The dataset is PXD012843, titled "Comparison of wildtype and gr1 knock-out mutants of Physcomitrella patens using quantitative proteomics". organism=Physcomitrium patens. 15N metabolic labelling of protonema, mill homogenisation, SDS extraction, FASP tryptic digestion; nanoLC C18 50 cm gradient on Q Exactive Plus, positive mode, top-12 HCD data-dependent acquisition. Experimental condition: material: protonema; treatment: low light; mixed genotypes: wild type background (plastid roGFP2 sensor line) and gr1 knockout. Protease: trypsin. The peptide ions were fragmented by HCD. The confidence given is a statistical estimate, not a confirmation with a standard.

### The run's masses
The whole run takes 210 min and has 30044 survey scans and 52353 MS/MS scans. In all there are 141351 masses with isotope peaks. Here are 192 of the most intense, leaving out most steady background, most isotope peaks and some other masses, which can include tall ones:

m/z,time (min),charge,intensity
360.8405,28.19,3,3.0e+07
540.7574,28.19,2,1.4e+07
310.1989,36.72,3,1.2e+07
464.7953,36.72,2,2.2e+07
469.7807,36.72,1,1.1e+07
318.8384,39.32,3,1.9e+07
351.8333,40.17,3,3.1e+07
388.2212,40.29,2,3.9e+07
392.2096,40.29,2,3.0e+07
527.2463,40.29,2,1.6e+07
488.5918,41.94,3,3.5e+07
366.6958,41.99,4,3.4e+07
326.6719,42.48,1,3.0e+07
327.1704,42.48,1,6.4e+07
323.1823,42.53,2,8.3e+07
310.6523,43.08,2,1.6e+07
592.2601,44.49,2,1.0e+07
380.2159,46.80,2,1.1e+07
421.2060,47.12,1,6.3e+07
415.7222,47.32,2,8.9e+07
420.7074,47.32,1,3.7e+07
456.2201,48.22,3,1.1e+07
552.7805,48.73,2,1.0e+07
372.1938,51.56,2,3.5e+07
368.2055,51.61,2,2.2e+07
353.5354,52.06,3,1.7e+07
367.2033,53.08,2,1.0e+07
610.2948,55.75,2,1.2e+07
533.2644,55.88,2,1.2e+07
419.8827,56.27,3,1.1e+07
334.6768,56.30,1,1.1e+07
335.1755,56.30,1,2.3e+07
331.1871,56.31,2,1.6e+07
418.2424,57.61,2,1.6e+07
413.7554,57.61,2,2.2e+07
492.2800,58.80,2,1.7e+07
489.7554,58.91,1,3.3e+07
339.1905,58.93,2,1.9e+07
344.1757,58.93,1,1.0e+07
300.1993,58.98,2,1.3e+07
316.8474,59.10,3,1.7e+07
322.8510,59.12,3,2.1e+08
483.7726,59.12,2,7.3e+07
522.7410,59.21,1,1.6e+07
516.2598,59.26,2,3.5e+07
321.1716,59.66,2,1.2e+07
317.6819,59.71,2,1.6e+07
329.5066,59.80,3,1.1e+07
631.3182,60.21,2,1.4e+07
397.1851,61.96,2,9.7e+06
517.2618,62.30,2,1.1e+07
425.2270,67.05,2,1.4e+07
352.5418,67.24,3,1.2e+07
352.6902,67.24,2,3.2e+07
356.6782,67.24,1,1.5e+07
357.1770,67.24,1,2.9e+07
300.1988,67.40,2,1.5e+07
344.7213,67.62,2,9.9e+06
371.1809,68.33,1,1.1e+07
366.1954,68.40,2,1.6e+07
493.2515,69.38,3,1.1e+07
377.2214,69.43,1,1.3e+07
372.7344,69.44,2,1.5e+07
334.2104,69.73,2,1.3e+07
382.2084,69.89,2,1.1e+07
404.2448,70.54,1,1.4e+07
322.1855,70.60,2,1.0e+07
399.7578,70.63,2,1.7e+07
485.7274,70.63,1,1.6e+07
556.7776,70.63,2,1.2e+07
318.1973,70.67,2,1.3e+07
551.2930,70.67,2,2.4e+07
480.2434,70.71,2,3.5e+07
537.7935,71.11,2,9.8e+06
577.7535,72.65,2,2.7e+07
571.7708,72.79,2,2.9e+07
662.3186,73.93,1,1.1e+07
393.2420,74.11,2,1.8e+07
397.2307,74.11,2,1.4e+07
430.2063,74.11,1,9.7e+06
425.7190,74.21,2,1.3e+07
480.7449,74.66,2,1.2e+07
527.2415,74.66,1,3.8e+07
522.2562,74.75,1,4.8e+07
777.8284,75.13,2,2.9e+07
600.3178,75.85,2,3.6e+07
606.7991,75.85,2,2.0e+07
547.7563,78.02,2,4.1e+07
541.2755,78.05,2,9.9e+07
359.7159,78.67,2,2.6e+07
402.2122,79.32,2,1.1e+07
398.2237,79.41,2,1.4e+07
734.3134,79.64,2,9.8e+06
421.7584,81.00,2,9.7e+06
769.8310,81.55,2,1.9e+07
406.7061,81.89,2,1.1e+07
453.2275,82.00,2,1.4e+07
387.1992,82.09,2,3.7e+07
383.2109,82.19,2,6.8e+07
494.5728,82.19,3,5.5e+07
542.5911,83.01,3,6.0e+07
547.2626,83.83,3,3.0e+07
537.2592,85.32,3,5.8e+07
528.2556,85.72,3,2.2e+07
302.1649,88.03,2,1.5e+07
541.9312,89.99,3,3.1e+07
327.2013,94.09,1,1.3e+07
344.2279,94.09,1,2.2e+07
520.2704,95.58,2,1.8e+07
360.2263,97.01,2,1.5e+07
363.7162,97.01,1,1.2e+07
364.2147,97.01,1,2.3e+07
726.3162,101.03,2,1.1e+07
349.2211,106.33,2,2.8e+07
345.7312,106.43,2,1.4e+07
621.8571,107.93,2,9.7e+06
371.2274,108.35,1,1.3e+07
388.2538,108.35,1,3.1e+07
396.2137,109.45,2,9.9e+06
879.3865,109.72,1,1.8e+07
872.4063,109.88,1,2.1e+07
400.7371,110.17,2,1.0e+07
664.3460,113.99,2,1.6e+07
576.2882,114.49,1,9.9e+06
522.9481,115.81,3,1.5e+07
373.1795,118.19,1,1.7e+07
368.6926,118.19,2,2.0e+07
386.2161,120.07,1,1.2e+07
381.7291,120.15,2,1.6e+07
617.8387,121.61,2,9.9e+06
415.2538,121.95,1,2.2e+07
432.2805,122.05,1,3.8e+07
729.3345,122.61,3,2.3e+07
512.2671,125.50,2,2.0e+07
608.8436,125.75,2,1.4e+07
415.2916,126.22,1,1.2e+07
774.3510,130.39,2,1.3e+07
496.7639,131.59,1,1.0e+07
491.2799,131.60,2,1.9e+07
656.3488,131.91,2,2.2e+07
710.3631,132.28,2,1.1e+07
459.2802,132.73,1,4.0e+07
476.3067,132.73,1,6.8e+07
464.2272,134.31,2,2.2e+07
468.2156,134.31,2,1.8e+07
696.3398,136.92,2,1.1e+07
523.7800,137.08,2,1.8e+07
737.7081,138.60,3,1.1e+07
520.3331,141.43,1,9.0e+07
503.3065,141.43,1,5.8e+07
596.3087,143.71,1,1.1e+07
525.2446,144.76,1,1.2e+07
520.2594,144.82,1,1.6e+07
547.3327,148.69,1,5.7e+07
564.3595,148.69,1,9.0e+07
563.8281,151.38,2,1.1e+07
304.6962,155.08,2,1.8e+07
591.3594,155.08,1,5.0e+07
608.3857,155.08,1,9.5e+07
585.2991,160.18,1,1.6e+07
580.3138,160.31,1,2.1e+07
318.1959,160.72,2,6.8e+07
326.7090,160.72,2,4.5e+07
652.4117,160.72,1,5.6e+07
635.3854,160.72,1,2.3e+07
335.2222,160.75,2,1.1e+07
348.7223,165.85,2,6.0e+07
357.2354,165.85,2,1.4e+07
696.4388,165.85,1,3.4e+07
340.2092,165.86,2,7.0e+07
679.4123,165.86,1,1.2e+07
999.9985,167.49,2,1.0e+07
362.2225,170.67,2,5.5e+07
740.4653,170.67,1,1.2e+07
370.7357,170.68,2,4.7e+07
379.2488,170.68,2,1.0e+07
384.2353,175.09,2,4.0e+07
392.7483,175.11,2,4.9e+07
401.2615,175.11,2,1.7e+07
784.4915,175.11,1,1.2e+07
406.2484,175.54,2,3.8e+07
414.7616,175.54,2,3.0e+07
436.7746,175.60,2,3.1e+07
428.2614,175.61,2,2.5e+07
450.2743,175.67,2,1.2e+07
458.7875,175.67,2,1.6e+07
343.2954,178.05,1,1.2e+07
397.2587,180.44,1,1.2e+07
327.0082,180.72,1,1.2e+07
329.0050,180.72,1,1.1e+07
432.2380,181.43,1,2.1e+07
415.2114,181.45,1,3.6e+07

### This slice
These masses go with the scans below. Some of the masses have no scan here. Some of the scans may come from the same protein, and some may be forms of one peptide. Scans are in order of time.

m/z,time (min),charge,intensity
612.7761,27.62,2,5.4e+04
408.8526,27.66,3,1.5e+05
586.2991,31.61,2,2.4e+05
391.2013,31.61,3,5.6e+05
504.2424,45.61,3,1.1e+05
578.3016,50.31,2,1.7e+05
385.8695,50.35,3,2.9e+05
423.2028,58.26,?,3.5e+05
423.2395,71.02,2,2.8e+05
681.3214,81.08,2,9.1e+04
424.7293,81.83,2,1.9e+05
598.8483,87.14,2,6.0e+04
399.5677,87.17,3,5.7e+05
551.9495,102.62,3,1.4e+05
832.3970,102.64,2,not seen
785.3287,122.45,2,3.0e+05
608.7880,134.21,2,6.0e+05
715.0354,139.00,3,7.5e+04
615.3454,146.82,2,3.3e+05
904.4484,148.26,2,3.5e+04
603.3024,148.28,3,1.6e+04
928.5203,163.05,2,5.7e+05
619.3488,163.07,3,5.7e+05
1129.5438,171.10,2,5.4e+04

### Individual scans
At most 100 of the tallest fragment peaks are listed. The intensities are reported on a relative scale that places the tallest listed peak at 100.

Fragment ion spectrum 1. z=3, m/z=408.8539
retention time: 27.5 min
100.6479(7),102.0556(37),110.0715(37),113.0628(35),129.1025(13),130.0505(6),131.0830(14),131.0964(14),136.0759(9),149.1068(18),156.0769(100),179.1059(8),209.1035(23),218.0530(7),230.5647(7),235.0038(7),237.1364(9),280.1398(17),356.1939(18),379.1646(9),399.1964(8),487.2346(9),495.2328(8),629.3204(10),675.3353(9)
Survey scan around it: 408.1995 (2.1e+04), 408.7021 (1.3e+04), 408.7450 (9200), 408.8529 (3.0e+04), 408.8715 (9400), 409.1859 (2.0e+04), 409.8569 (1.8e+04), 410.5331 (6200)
Peptide call: AHATNNEMTVH, firm
From: Lipoxygenase (LOC112292633, A9U1H4)
Fragment annotation: 156.0769 [y1+], 110.0715 [immonium H], 102.0556 [immonium E], 209.1035 [b2+], 356.1939 [y3+], 280.1398 [b3+], 237.1364 [y2-H2O+], 487.2346 [y4+], 495.2328 [b5+]

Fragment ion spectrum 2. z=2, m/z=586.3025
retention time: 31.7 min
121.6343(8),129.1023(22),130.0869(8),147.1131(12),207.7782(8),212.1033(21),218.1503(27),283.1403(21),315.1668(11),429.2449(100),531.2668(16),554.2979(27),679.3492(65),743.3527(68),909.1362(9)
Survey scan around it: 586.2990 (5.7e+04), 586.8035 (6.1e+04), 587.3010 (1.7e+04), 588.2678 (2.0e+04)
Peptide call: RGM[+15.9949]AVPDPNAK, good
From: Lipoxygenase (LOC112292633, A9U1H4)
Fragment annotation: 429.2449 [y4+], 743.3527 [b7+], 679.3492 [b7-CH4SO+], 218.1503 [y2+], 554.2979 [prec-CH4SO++], 129.1023 [y1-H2O+], 212.1033 [internal PN], 283.1403 [internal PNA], 531.2668 [b5+], 147.1131 [y1+], 315.1668 [y3-NH3+], 130.0869 [y1-NH3+]

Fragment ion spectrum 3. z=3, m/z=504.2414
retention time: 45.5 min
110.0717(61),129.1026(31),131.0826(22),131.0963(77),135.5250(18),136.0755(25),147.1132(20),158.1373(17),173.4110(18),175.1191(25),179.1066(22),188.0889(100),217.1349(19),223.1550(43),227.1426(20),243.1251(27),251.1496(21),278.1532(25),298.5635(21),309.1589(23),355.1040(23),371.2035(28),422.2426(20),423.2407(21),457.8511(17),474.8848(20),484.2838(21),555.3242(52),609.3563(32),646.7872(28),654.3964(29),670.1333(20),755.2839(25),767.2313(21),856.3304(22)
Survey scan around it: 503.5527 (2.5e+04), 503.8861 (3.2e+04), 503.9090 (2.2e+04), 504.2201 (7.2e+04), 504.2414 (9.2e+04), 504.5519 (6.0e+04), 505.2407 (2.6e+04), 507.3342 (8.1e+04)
Peptide call: HIGGC[+57.0215]DDTVALHSK via the M+1 peak, firm
From: Glutaredoxin domain-containing protein (LOC112280307, A0A2K1KTP0)
Fragment annotation: 110.0717 [immonium H], 555.3242 [y5+], 223.1550 [a2+], 129.1026 [y1-H2O+], 654.3964 [y6+], 371.2035 [y3+], 755.2839 [b7+], 856.3304 [b8+], 251.1496 [b2+], 484.2838 [y4+], 147.1132 [y1+]

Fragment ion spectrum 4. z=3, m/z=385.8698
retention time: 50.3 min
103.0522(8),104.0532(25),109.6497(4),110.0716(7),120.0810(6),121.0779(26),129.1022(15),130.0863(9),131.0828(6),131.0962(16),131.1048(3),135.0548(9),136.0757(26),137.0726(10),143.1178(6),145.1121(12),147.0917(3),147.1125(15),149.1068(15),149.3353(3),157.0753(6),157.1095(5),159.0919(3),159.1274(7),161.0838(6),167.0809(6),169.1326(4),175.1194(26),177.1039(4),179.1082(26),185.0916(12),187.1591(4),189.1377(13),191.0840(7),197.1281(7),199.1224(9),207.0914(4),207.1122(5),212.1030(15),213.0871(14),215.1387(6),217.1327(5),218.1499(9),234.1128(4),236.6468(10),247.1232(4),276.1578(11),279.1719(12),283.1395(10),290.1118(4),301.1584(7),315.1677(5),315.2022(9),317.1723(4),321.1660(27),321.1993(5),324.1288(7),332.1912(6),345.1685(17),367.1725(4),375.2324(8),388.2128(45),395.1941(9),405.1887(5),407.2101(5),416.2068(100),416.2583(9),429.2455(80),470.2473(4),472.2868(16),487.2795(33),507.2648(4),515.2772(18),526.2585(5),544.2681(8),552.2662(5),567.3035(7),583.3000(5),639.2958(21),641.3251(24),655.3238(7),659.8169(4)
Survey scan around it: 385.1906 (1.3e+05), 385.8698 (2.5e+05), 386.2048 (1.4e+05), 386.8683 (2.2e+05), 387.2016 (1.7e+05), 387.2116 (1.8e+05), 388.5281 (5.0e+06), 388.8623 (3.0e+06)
Compared with scan 2, this peptide measures about 16.00 Da lighter. The peaks in common include that scan's y1+, y2+ and y4+. Moved by the same mass: scan 2's b5+ to 515.2772.
Peptide call: RGMAVPDPNAK, firm
From: Lipoxygenase (LOC112292633, A9U1H4)
Fragment annotation: 416.2068 [b4+], 429.2455 [y4+], 388.2128 [a4+], 487.2795 [a5+], 321.1660 [y6++], 104.0532 [immonium M], 641.3251 [y6+], 515.2772 [b5+], 345.1685 [b3+], 129.1022 [y1-H2O+], 147.1125 [y1+], 283.1395 [internal PNA], 130.0863 [y1-NH3+], 218.1499 [y2+], 544.2681 [y5+], 332.1912 [y3+], 315.1677 [y3-NH3+], 526.2585 [y5-H2O+], 317.1723 [a3+]

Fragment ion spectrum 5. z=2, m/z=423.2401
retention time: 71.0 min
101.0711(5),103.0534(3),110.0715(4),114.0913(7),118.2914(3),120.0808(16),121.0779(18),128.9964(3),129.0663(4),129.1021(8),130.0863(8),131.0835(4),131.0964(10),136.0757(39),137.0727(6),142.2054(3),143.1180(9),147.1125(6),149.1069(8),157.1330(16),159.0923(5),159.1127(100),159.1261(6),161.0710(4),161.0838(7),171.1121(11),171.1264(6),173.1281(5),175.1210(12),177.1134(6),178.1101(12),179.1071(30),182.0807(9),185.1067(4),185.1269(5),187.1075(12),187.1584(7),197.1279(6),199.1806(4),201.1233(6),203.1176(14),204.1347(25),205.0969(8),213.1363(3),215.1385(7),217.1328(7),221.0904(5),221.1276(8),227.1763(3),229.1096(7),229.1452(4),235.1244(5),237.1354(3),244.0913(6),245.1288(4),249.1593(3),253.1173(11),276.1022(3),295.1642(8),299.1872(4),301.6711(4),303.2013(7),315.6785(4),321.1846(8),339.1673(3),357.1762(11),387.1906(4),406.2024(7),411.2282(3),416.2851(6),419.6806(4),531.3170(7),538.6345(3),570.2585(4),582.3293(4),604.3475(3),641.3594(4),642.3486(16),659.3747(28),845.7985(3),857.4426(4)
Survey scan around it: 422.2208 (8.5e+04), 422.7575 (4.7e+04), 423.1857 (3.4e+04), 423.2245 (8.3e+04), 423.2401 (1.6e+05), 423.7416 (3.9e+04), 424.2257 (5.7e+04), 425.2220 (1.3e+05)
Peptide call: SVQDLVGK, firm
From: Carbamoyl phosphate synthase small chain, chloroplastic (LOC112285193, A0A2K1KB00)
Fragment annotation: 159.1127 [a2+], 659.3747 [y6+], 204.1347 [y2+], 642.3486 [b6+], 187.1075 [b2+], 357.1762 [internal QDL], 129.1021 [y1-H2O+], 321.1846 [y6-H2O++], 130.0863 [y1-NH3+], 303.2013 [y3+], 531.3170 [y5+], 147.1125 [y1+], 416.2851 [y4+], 101.0711 [immonium Q], 641.3594 [y6-H2O+]

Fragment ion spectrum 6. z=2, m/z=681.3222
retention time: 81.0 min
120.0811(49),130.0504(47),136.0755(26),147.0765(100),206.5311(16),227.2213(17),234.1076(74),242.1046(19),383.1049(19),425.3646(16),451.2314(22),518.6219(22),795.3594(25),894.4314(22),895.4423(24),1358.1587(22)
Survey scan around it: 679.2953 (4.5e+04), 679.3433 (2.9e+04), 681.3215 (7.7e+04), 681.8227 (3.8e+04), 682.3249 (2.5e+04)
Peptide call: EAIHQSEVFSSQ, good
From: Alanine--tRNA ligase (LOC112278428, A0A2K1IB12)
Fragment annotation: 147.0765 [y1+], 234.1076 [y2+], 120.0811 [immonium F], 130.0504 [y1-NH3+], 795.3594 [b7+], 895.4423 [b8+ isotope], 451.2314 [b4+], 894.4314 [b8+]

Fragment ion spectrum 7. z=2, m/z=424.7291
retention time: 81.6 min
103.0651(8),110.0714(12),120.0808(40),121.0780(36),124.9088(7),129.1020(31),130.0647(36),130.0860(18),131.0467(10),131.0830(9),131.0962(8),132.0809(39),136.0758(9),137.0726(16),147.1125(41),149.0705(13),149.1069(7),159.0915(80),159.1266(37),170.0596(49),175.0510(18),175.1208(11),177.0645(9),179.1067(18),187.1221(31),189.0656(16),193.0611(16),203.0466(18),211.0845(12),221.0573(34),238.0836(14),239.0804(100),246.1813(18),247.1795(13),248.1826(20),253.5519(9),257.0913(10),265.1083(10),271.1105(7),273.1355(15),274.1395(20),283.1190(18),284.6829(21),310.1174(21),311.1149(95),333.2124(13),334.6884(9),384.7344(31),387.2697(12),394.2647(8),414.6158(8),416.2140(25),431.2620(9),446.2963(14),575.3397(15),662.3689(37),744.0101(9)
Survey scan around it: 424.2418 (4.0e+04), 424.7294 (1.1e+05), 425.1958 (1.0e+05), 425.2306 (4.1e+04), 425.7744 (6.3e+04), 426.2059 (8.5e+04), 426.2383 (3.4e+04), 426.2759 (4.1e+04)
Peptide call: WSEISVK, firm
From: Gfo/Idh/MocA-like oxidoreductase N-terminal domain-containing protein (LOC112276139, A9RHY9)
Fragment annotation: 159.0915 [immonium W], 147.1125 [y1+], 662.3689 [y6+], 129.1020 [y1-H2O+], 416.2140 [prec-NH3++], 130.0860 [y1-NH3+], 246.1813 [y2+], 575.3397 [y5+], 446.2963 [y4+], 333.2124 [y3+]

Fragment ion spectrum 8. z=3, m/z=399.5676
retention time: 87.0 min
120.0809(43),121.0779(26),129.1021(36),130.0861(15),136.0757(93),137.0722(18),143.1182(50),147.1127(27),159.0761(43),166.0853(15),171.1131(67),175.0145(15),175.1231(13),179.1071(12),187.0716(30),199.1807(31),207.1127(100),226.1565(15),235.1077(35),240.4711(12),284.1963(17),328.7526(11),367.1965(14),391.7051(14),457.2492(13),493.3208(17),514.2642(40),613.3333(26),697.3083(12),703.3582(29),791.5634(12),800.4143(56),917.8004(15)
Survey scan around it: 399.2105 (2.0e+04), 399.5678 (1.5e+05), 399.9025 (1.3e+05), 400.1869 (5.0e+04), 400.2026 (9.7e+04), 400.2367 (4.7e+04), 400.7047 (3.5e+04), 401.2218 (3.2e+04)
Peptide call: LGILPTDDKPK, good
From: Alanine--tRNA ligase (LOC112278428, A0A2K1IB12)
Fragment annotation: 171.1131 [b2+], 800.4143 [y7+], 143.1182 [a2+], 129.1021 [y1-H2O+], 703.3582 [y6+], 147.1127 [y1+], 284.1963 [b3+], 226.1565 [y2-H2O+], 130.0861 [y1-NH3+], 391.7051 [y7-H2O++], 457.2492 [y8++]

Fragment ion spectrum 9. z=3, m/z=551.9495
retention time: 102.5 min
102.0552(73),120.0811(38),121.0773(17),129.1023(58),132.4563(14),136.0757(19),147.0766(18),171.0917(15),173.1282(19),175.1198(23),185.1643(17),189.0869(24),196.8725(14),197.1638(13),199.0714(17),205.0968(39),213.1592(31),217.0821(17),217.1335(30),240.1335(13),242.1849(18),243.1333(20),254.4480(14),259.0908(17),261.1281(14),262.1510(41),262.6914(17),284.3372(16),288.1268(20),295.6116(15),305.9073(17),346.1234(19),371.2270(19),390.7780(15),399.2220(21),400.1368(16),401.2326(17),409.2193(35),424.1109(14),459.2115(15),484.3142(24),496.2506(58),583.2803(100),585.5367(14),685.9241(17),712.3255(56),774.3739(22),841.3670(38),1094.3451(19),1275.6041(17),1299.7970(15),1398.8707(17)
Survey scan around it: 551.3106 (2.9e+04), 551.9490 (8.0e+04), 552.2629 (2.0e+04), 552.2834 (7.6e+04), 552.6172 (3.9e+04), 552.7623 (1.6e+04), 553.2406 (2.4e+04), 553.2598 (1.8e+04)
Peptide call: IKEIISEEESSFSR, firm
From: Alanine--tRNA ligase (LOC112278428, A0A2K1IB12)
Fragment annotation: 583.2803 [y5+], 102.0552 [immonium E], 496.2506 [y4+], 712.3255 [y6+], 262.1510 [y2+], 841.3670 [y7+], 120.0811 [immonium F], 409.2193 [y3+], 484.3142 [b4+], 175.1198 [y1+], 346.1234 [internal SEE], 371.2270 [b3+], 242.1849 [b2+], 459.2115 [internal ISEE]

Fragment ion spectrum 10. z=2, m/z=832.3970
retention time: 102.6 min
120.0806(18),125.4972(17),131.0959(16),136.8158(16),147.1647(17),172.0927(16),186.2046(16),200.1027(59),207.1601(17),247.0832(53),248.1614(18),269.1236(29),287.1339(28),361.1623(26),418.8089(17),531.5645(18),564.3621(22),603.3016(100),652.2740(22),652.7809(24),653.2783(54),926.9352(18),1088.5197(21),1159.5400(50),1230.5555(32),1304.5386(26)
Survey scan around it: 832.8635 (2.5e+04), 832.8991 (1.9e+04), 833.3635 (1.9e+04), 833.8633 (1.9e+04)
Peptide call: AQSFAAENELPEETK, good
From: Gfo/Idh/MocA-like oxidoreductase N-terminal domain-containing protein (LOC112276139, A9RHY9)
Fragment annotation: 603.3016 [y5+], 200.1027 [b2+], 1159.5400 [y10+], 269.1236 [b3-H2O+], 287.1339 [b3+], 1088.5197 [y9+], 248.1614 [y2+], 120.0806 [immonium F]

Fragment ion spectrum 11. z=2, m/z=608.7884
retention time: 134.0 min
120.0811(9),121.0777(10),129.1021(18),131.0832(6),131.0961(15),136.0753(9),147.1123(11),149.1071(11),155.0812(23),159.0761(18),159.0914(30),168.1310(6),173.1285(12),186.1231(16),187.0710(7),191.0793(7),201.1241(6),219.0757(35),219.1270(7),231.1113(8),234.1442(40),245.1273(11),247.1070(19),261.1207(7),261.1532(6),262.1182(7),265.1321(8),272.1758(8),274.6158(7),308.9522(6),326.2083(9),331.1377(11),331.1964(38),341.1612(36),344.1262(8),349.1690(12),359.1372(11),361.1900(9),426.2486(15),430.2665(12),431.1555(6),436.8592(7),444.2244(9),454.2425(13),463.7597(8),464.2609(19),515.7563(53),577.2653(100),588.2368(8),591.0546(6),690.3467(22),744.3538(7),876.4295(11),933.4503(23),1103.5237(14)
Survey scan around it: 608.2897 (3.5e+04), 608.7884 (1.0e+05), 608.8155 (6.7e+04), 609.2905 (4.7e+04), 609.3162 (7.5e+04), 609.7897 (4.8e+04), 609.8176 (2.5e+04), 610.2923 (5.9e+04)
Peptide call: DAPGWIPMDSK, firm
From: Lipoxygenase (LOC112292633, A9U1H4)
Fragment annotation: 577.2653 [y5+], 515.7563 [y9++], 234.1442 [y2+], 341.1612 [internal PGW], 159.0914 [immonium W], 933.4503 [y8+], 690.3467 [y6+], 159.0761 [a2+], 129.1021 [y1-H2O+], 454.2425 [internal PGWI], 349.1690 [y3+], 876.4295 [y7+], 147.1123 [y1+], 344.1262 [internal PMD], 187.0710 [b2+], 431.1555 [internal PMDS]

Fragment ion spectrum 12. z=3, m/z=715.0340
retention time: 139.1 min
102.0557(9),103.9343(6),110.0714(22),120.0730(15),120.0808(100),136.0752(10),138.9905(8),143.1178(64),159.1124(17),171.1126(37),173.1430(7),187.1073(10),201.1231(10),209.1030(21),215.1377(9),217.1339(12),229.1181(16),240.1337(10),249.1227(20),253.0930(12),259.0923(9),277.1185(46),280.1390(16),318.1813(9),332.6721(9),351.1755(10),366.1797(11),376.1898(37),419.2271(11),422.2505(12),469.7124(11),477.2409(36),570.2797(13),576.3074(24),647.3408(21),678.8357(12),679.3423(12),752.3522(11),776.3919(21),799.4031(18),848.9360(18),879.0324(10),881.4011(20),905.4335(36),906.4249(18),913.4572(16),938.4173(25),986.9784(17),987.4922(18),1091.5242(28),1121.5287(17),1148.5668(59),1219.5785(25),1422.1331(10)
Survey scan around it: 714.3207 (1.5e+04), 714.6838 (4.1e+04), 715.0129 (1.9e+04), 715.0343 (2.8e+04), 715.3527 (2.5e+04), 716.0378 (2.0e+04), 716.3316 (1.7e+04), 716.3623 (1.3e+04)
Peptide call: AVFEVVAAHAPNEEYIVER, good
From: Lipoxygenase (LOC112292633, A9U1H4)
Fragment annotation: 120.0808 [immonium F], 143.1178 [a2+], 1148.5668 [y9+], 171.1126 [b2+], 110.0714 [immonium H], 799.4031 [y14++], 848.9360 [y15++], 280.1390 [internal AAH], 913.4572 [y16++], 679.3423 [y11++ isotope], 678.8357 [y11++], 136.0752 [immonium Y], 351.1755 [internal AAHA], 318.1813 [b3+], 102.0557 [immonium E]

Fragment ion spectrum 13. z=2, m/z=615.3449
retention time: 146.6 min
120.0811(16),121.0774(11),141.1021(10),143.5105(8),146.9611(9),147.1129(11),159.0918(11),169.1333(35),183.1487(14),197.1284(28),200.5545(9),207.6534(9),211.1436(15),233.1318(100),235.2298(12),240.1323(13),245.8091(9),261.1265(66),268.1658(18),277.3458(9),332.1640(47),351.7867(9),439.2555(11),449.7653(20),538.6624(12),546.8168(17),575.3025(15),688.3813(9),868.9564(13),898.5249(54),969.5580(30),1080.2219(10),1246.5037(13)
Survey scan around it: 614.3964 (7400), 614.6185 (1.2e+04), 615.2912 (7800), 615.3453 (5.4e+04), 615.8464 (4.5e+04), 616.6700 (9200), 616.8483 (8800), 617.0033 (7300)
Peptide call: M[+15.9949]IAPLIDELAK, tentative; or M[+15.9949]IAPLIDEIAK, tentative
Mass alone cannot separate the I and L versions.
From: Thioredoxin domain-containing protein (LOC112277313, A0A7I4FI41)
Fragment annotation under the best match: 233.1318 [a2+], 261.1265 [b2+], 898.5249 [y8+], 332.1640 [b3+], 969.5580 [y9+], 197.1284 [b2-CH4SO+], 449.7653 [y8++], 268.1658 [b3-CH4SO+], 575.3025 [y5+], 211.1436 [internal PL], 183.1487 [internal PL-CO], 147.1129 [y1+], 439.2555 [internal PLID], 688.3813 [y6+]

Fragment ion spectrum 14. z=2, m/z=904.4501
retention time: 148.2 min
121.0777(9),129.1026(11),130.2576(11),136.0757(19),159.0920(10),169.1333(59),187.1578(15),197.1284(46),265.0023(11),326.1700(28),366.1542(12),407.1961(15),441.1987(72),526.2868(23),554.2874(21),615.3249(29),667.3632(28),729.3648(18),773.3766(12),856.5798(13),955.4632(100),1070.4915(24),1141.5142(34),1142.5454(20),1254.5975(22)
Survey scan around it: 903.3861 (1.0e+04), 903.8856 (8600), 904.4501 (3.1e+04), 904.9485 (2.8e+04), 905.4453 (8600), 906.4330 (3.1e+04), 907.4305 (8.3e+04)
Peptide call: PVEDLLADPENPNWAK, firm
From: Alanine--tRNA ligase (LOC112278428, A0A2K1IB12)
Fragment annotation: 955.4632 [y8+], 441.1987 [b4+], 169.1333 [a2+], 197.1284 [b2+], 1141.5142 [y10+], 615.3249 [y5+], 326.1700 [b3+], 667.3632 [b6+], 1070.4915 [y9+], 526.2868 [a5+], 1254.5975 [y11+], 554.2874 [b5+], 729.3648 [y6+], 129.1026 [y1-H2O+], 159.0920 [immonium W]

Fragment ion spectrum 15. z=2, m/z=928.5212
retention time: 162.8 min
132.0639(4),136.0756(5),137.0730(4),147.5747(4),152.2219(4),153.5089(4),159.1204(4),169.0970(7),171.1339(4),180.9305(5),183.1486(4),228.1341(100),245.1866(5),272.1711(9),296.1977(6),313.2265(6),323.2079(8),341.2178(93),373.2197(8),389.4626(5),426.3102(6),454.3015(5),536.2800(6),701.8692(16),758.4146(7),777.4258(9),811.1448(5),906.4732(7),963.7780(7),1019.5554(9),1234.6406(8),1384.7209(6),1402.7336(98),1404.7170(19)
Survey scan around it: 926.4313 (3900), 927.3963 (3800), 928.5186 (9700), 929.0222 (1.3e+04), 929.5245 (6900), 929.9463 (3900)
Peptide call: LNLLPAGGTIEQIYTPR, firm
From: Lipoxygenase (LOC112292633, A9U1H4)
Fragment annotation: 228.1341 [b2+], 1402.7336 [y13+], 341.2178 [b3+], 701.8692 [y13++], 777.4258 [y6+], 272.1711 [y2+], 1019.5554 [y8+], 323.2079 [b3-H2O+], 373.2197 [y3+], 1234.6406 [y11+], 758.4146 [y14++], 169.0970 [internal PA], 906.4732 [y7+], 1384.7209 [y13-H2O+], 426.3102 [a4+], 313.2265 [a3+], 536.2800 [y4+], 454.3015 [b4+], 136.0756 [immonium Y]

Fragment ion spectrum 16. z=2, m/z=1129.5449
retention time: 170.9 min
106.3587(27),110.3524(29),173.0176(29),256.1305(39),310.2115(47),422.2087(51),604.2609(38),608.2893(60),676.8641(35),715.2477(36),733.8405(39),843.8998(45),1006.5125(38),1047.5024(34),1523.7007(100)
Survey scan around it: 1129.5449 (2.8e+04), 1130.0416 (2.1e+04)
Peptide call: LTIEDYPYAADGLEVWGAM[+15.9949]K, good
From: Lipoxygenase (LOC112292633, A9U1H4)
Fragment annotation: 608.2893 [y5+], 422.2087 [y4+], 310.2115 [b3-H2O+], 843.8998 [y15++], 1006.5125 [y9+]

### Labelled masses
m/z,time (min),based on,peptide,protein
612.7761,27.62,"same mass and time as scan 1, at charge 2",AHATNNEMTVH,Lipoxygenase (A9U1H4)
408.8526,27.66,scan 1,AHATNNEMTVH,Lipoxygenase (A9U1H4)
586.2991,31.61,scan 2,RGM[+15.9949]AVPDPNAK,Lipoxygenase (A9U1H4)
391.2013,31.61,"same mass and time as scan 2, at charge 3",RGM[+15.9949]AVPDPNAK,Lipoxygenase (A9U1H4)
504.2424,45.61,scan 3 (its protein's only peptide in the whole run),HIGGC[+57.0215]DDTVALHSK via the M+1 peak,Glutaredoxin domain-containing protein (A0A2K1KTP0) (rests on one peptide)
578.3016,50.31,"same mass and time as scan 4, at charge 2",RGMAVPDPNAK,Lipoxygenase (A9U1H4)
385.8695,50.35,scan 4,RGMAVPDPNAK,Lipoxygenase (A9U1H4)
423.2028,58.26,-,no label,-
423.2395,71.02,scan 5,SVQDLVGK,"Carbamoyl phosphate synthase small chain, chloroplastic (A0A2K1KB00)"
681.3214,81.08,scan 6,EAIHQSEVFSSQ,Alanine--tRNA ligase (A0A2K1IB12)
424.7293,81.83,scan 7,WSEISVK,Gfo/Idh/MocA-like oxidoreductase N-terminal domain-containing protein (A9RHY9)
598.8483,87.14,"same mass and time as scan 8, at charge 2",LGILPTDDKPK,Alanine--tRNA ligase (A0A2K1IB12)
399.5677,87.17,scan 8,LGILPTDDKPK,Alanine--tRNA ligase (A0A2K1IB12)
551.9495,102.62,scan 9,IKEIISEEESSFSR,Alanine--tRNA ligase (A0A2K1IB12)
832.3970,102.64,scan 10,AQSFAAENELPEETK,Gfo/Idh/MocA-like oxidoreductase N-terminal domain-containing protein (A9RHY9)
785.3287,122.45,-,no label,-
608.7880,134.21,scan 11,DAPGWIPMDSK,Lipoxygenase (A9U1H4)
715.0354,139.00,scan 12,AVFEVVAAHAPNEEYIVER,Lipoxygenase (A9U1H4)
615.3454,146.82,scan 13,M[+15.9949]IAPLIDELAK (I or L uncertain),Thioredoxin domain-containing protein (A0A7I4FI41)
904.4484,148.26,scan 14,PVEDLLADPENPNWAK,Alanine--tRNA ligase (A0A2K1IB12)
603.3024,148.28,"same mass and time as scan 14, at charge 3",PVEDLLADPENPNWAK,Alanine--tRNA ligase (A0A2K1IB12)
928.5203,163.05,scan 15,LNLLPAGGTIEQIYTPR,Lipoxygenase (A9U1H4)
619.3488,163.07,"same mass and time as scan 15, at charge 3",LNLLPAGGTIEQIYTPR,Lipoxygenase (A9U1H4)
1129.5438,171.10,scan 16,LTIEDYPYAADGLEVWGAM[+15.9949]K,Lipoxygenase (A9U1H4)

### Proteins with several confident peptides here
- Scans 1, 2, 4, 11, 12, 15 and 16: 6 peptides of Lipoxygenase (LOC112292633, A9U1H4). These scans cover residues 568-578, 628-644, 673-683, 688-707, 747-757 and 834-852 of its 922 residues.
- Scans 6, 8, 9 and 14: 4 peptides of Alanine--tRNA ligase (LOC112278428, A0A2K1IB12). These scans cover residues 396-409, 501-511, 714-729 and 774-785 of its 974 residues.
- Scans 7 and 10: 2 peptides of Gfo/Idh/MocA-like oxidoreductase N-terminal domain-containing protein (LOC112276139, A9RHY9). These scans cover residues 42-56 and 335-341 of its 362 residues.